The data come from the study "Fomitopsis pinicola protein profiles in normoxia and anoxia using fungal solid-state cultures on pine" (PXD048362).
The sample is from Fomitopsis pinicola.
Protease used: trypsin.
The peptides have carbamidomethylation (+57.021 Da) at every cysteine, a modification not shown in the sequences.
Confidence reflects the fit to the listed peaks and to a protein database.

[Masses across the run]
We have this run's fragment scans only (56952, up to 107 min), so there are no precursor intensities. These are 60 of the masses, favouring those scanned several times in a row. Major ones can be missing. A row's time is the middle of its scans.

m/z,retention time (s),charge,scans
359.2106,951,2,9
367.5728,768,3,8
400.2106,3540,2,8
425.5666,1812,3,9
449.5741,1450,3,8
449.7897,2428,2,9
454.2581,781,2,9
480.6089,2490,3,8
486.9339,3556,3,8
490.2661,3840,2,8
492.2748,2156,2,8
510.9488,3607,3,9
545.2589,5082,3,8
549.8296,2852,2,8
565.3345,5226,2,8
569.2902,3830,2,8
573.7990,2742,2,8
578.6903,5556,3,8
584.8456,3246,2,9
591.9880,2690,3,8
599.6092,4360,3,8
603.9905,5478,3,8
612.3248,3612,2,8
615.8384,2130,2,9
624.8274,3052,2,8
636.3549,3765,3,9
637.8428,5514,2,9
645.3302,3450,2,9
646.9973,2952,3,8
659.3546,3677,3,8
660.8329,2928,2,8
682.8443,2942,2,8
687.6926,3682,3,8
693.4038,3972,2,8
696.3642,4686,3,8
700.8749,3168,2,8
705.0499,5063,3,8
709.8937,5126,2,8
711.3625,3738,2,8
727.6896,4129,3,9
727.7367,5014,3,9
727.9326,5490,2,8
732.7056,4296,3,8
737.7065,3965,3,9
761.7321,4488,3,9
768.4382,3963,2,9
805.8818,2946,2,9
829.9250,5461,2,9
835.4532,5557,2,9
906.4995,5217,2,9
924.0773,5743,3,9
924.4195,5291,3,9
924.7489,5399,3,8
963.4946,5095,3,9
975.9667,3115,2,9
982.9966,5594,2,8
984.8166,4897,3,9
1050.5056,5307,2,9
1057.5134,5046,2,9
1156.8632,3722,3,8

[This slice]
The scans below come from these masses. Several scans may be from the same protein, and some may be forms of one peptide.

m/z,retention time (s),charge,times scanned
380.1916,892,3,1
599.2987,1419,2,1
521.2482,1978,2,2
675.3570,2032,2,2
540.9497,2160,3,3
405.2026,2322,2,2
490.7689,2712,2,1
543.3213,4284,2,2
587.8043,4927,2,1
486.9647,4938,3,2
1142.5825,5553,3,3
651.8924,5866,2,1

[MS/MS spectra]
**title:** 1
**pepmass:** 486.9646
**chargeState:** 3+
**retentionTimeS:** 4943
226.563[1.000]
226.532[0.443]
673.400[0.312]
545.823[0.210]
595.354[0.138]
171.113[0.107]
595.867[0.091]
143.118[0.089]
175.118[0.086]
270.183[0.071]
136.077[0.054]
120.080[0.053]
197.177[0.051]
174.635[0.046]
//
Proposed peptide: IGVVGLTLFDLRR [probable, 90%]
What each peak is: 175.118 is y1 | 545.823 is y9(2+) | 595.354 is y10(2+) | 673.400 is y12(2+) | 171.113 is b2 | 270.183 is b3 | 143.118 is a2 | 120.080 is immonium F

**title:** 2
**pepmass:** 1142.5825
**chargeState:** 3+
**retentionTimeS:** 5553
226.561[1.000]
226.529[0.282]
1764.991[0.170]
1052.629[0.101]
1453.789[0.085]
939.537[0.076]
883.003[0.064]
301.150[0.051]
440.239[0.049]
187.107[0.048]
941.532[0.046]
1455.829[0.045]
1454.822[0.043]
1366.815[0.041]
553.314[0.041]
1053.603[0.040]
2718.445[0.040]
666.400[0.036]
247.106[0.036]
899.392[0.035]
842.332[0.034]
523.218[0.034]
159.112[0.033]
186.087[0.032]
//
Proposed peptide: SVNAGEAQSAEFDGQGLPTISNTVLTTAILHAGR [probable, 90%]
What each peak is: 440.239 is y4 | 553.314 is y5 | 666.400 is y6 | 939.537 is y9 | 1052.629 is y10 | 1453.789 is y14 | 1764.991 is y17 | 883.003 is y17(2+) | 187.107 is b2 | 301.150 is b3 | 159.112 is a2

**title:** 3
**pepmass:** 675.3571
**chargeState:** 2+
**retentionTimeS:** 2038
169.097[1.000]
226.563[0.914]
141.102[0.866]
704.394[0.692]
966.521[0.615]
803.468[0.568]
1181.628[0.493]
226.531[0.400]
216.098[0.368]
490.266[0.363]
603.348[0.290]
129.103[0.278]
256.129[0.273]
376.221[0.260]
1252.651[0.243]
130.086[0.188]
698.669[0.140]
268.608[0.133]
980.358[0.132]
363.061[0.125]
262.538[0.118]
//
Proposed peptide: PASQYVTLNTGAK [confident, 99%]
What each peak is: 376.221 is y4 | 490.266 is y5 | 603.348 is y6 | 704.394 is y7 | 803.468 is y8 | 966.521 is y9 | 1181.628 is y11 | 1252.651 is y12 | 169.097 is b2 | 256.129 is b3 | 129.103 is y1-H2O | 130.086 is y1-NH3 | 141.102 is a2 | 216.098 is internal SQ

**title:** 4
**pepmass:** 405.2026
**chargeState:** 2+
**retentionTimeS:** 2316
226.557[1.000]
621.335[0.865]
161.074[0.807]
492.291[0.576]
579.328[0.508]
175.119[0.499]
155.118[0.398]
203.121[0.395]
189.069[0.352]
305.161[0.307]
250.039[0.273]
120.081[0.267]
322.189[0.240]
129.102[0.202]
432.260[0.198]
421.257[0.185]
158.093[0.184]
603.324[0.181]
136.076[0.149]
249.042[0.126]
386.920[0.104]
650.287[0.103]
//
Proposed peptide: GMEAVFR [probable, 95%]
What each peak is: 175.119 is y1 | 322.189 is y2 | 421.257 is y3 | 492.291 is y4 | 621.335 is y5 | 189.069 is b2 | 158.093 is y1-NH3 | 305.161 is y2-NH3 | 603.324 is y5-H2O | 161.074 is a2 | 120.081 is immonium F

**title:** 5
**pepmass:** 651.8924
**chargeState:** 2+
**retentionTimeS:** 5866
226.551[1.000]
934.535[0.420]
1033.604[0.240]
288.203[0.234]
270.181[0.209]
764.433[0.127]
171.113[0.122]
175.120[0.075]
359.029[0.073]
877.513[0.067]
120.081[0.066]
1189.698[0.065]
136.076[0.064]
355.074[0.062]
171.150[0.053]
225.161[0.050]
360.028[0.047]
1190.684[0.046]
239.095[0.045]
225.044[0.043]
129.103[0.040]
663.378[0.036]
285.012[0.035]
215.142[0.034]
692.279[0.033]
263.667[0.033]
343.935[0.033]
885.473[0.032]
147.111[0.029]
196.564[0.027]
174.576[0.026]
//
Relative to scan 1, this peptide measures about 156.10 Da lighter. Recurring here: that scan's b2, b3 and y1.
Proposed peptide: IGVVGLTLFDLR [confident, 99%]
What each peak is: 175.120 is y1 | 288.203 is y2 | 663.378 is y5 | 764.433 is y6 | 877.513 is y7 | 934.535 is y8 | 1033.604 is y9 | 1189.698 is y11 | 171.113 is b2 | 270.181 is b3 | 120.081 is immonium F

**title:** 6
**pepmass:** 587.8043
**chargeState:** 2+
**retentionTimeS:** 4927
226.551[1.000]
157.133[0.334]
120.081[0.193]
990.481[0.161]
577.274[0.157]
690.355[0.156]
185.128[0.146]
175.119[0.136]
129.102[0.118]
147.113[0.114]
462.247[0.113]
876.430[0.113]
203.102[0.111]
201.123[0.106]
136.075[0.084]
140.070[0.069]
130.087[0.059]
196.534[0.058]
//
Proposed peptide: ALNWLDTWR [confident, 99%]
What each peak is: 175.119 is y1 | 462.247 is y3 | 577.274 is y4 | 690.355 is y5 | 876.430 is y6 | 990.481 is y7 | 185.128 is b2 | 157.133 is a2

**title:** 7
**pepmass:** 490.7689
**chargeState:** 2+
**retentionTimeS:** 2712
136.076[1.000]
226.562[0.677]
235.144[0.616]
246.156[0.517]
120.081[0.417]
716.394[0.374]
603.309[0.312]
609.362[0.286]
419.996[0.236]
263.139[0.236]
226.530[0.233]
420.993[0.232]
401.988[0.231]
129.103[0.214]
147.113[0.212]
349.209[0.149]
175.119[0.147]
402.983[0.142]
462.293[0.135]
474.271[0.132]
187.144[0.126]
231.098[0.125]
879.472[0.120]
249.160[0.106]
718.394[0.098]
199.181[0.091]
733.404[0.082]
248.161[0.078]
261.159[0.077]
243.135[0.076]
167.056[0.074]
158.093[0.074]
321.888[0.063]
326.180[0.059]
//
Proposed peptide: EEIFLTTK [confident, 98%]
What each peak is: 147.113 is y1 | 248.161 is y2 | 349.209 is y3 | 462.293 is y4 | 609.362 is y5 | 129.103 is y1-H2O | 231.098 is a2 | 120.081 is immonium F

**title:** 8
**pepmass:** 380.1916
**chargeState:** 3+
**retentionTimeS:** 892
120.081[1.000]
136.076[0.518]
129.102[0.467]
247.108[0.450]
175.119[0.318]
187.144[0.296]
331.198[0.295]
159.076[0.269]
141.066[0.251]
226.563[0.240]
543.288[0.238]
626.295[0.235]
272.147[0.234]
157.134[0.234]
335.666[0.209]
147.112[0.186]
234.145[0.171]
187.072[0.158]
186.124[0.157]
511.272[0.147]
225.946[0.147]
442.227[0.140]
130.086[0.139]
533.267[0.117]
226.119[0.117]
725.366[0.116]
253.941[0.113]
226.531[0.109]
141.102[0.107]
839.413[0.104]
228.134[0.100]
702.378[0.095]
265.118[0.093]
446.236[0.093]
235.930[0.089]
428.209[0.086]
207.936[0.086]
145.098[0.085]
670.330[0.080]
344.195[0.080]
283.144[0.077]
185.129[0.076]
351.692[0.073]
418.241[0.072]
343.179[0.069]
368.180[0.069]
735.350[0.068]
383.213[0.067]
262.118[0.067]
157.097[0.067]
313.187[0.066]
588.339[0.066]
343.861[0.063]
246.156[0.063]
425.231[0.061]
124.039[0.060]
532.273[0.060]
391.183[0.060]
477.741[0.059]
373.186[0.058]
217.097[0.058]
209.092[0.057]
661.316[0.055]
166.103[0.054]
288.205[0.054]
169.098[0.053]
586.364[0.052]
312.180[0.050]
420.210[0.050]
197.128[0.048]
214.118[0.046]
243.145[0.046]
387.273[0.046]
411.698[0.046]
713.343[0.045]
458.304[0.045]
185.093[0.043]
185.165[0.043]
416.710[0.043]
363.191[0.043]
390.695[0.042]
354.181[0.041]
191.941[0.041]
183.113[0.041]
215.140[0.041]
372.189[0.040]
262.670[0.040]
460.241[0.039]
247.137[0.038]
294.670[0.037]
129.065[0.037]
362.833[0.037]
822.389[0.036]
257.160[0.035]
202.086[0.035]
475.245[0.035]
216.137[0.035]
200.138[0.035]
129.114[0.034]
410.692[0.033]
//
Proposed peptide: GEINVDQAHR [confident, 99%]
What each peak is: 175.119 is y1 | 312.180 is y2 | 383.213 is y3 | 511.272 is y4 | 626.295 is y5 | 725.366 is y6 | 363.191 is y6(2+) | 839.413 is y7 | 420.210 is y7(2+) | 187.072 is b2 | 354.181 is y6-H2O(2+) | 822.389 is y7-NH3 | 411.698 is y7-NH3(2+) | 532.273 is y9-H2O(2+) | 159.076 is a2 | 129.114 is immonium R
Probably co-isolated: EYFNKEPSK/3 at m/z 381.19, with 147.112 is y1 | 234.145 is y2 | 331.198 is y3 | 460.241 is y4 | 588.339 is y5 | 702.378 is y6

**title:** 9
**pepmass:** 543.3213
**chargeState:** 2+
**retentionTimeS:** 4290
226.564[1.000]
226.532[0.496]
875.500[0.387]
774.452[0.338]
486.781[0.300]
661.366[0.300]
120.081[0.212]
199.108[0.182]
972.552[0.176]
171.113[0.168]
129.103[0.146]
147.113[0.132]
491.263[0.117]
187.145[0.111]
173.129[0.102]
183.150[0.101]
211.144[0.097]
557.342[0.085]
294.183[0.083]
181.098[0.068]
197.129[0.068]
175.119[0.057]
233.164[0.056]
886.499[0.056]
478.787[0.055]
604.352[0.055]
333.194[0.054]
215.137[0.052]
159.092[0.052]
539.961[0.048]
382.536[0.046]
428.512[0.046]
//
Proposed peptide: IPTLGLGTWK [confident, 99%]
What each peak is: 147.113 is y1 | 333.194 is y2 | 491.263 is y4 | 604.352 is y5 | 661.366 is y6 | 774.452 is y7 | 875.500 is y8 | 972.552 is y9 | 486.781 is y9(2+) | 211.144 is b2 | 129.103 is y1-H2O | 294.183 is b3-H2O | 183.150 is a2 | 171.113 is internal LG | 181.098 is internal PT-H2O | 187.145 is internal TL-CO | 197.129 is internal TL-H2O | 199.108 is internal PT | 215.137 is internal TL | 159.092 is immonium W

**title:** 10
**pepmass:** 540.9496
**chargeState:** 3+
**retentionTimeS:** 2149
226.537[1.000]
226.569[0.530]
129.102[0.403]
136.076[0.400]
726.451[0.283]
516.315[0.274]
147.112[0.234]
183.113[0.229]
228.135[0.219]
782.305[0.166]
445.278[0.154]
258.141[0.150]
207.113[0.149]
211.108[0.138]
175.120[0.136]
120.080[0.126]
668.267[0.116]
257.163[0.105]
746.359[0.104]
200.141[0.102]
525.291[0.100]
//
Proposed peptide: LNNTEHADPLAGLQK [probable, 90%]
What each peak is: 147.112 is y1 | 445.278 is y4 | 516.315 is y5 | 726.451 is y7 | 525.291 is y10(2+) | 228.135 is b2 | 129.102 is y1-H2O | 257.163 is y2-H2O | 211.108 is b2-NH3 | 200.141 is a2

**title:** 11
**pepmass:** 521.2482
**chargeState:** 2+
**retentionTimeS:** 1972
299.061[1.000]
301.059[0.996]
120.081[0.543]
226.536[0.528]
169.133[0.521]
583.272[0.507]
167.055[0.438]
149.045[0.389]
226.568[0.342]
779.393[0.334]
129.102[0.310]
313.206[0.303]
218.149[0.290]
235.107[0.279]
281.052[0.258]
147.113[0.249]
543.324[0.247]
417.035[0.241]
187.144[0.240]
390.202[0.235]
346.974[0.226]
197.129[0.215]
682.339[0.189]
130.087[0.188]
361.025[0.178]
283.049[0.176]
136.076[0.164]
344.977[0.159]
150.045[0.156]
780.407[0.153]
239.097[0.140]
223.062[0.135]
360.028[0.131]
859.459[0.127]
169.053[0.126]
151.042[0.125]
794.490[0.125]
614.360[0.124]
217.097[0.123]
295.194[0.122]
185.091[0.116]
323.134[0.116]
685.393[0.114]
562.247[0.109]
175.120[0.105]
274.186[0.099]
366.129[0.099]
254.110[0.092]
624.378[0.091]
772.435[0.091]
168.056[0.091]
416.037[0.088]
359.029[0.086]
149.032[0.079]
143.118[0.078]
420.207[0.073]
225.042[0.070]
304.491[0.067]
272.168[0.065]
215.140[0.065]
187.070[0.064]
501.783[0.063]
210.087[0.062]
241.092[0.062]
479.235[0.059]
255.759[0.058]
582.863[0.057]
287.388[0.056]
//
Proposed peptide: FDPVYSDAK [confident, 99%]
What each peak is: 147.113 is y1 | 218.149 is y2 | 420.207 is y4 | 583.272 is y5 | 682.339 is y6 | 779.393 is y7 | 390.202 is y7(2+) | 129.102 is y1-H2O | 130.087 is y1-NH3 | 235.107 is a2 | 366.129 is internal YSD | 562.247 is internal PVYSD | 120.081 is immonium F | 136.076 is immonium Y

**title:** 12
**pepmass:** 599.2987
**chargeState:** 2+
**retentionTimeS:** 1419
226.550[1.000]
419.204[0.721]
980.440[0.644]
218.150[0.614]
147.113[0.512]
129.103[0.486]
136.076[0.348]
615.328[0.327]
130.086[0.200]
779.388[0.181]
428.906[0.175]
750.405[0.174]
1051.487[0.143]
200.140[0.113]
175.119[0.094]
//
Against scan 11, the neutral mass is about 156.10 Da heavier. Recurring here: scan 11's y1, y2 and y7.
Proposed peptide: RFDPVYSDAK [probable, 90%]
What each peak is: 147.113 is y1 | 218.150 is y2 | 779.388 is y7 | 419.204 is b3 | 615.328 is b5 | 980.440 is b8 | 1051.487 is b9 | 129.103 is y1-H2O | 130.086 is y1-NH3 | 200.140 is y2-H2O | 136.076 is immonium Y

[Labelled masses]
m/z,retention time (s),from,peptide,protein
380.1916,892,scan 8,GEINVDQAHR,NAD-binding protein (S8FSR0)
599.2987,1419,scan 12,RFDPVYSDAK,NAD-binding protein (S8FSR0)
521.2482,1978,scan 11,FDPVYSDAK,NAD-binding protein (S8FSR0)
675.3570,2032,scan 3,PASQYVTLNTGAK,NADP-dependent oxidoreductase domain-containing protein (S8FL78)
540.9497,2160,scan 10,LNNTEHADPLAGLQK,NADP-dependent oxidoreductase domain-containing protein (S8FL78)
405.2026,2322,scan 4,GMEAVFR,NADP-dependent oxidoreductase domain-containing protein (S8FL78)
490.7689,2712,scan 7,EEIFLTTK,NADP-dependent oxidoreductase domain-containing protein (S8FL78)
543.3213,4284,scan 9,IPTLGLGTWK,NADP-dependent oxidoreductase domain-containing protein (S8FL78)
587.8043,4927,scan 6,ALNWLDTWR,NADP-dependent oxidoreductase domain-containing protein (S8FL78)
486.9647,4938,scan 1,IGVVGLTLFDLRR,NAD-binding protein (S8FSR0)
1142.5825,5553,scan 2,SVNAGEAQSAEFDGQGLPTISNTVLTTAILHAGR,NAD-binding protein (S8FSR0)
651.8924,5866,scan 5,IGVVGLTLFDLR,NAD-binding protein (S8FSR0)

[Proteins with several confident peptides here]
- Scans 1, 2, 5, 8, 11 and 12: 6 peptides of NAD-binding protein (FOMPIDRAFT_148670, S8FSR0, Fomitopsis schrenkii). These scans cover residues 34-46, 169-178, 308-317 and 366-399 of its 420 residues.
- Scans 3, 4, 6, 7, 9 and 10: 6 peptides of NADP-dependent oxidoreductase domain-containing protein (FOMPIDRAFT_128439, S8FL78, Fomitopsis schrenkii). These scans cover residues 2-24, 69-91 and 120-135 of its 294 residues.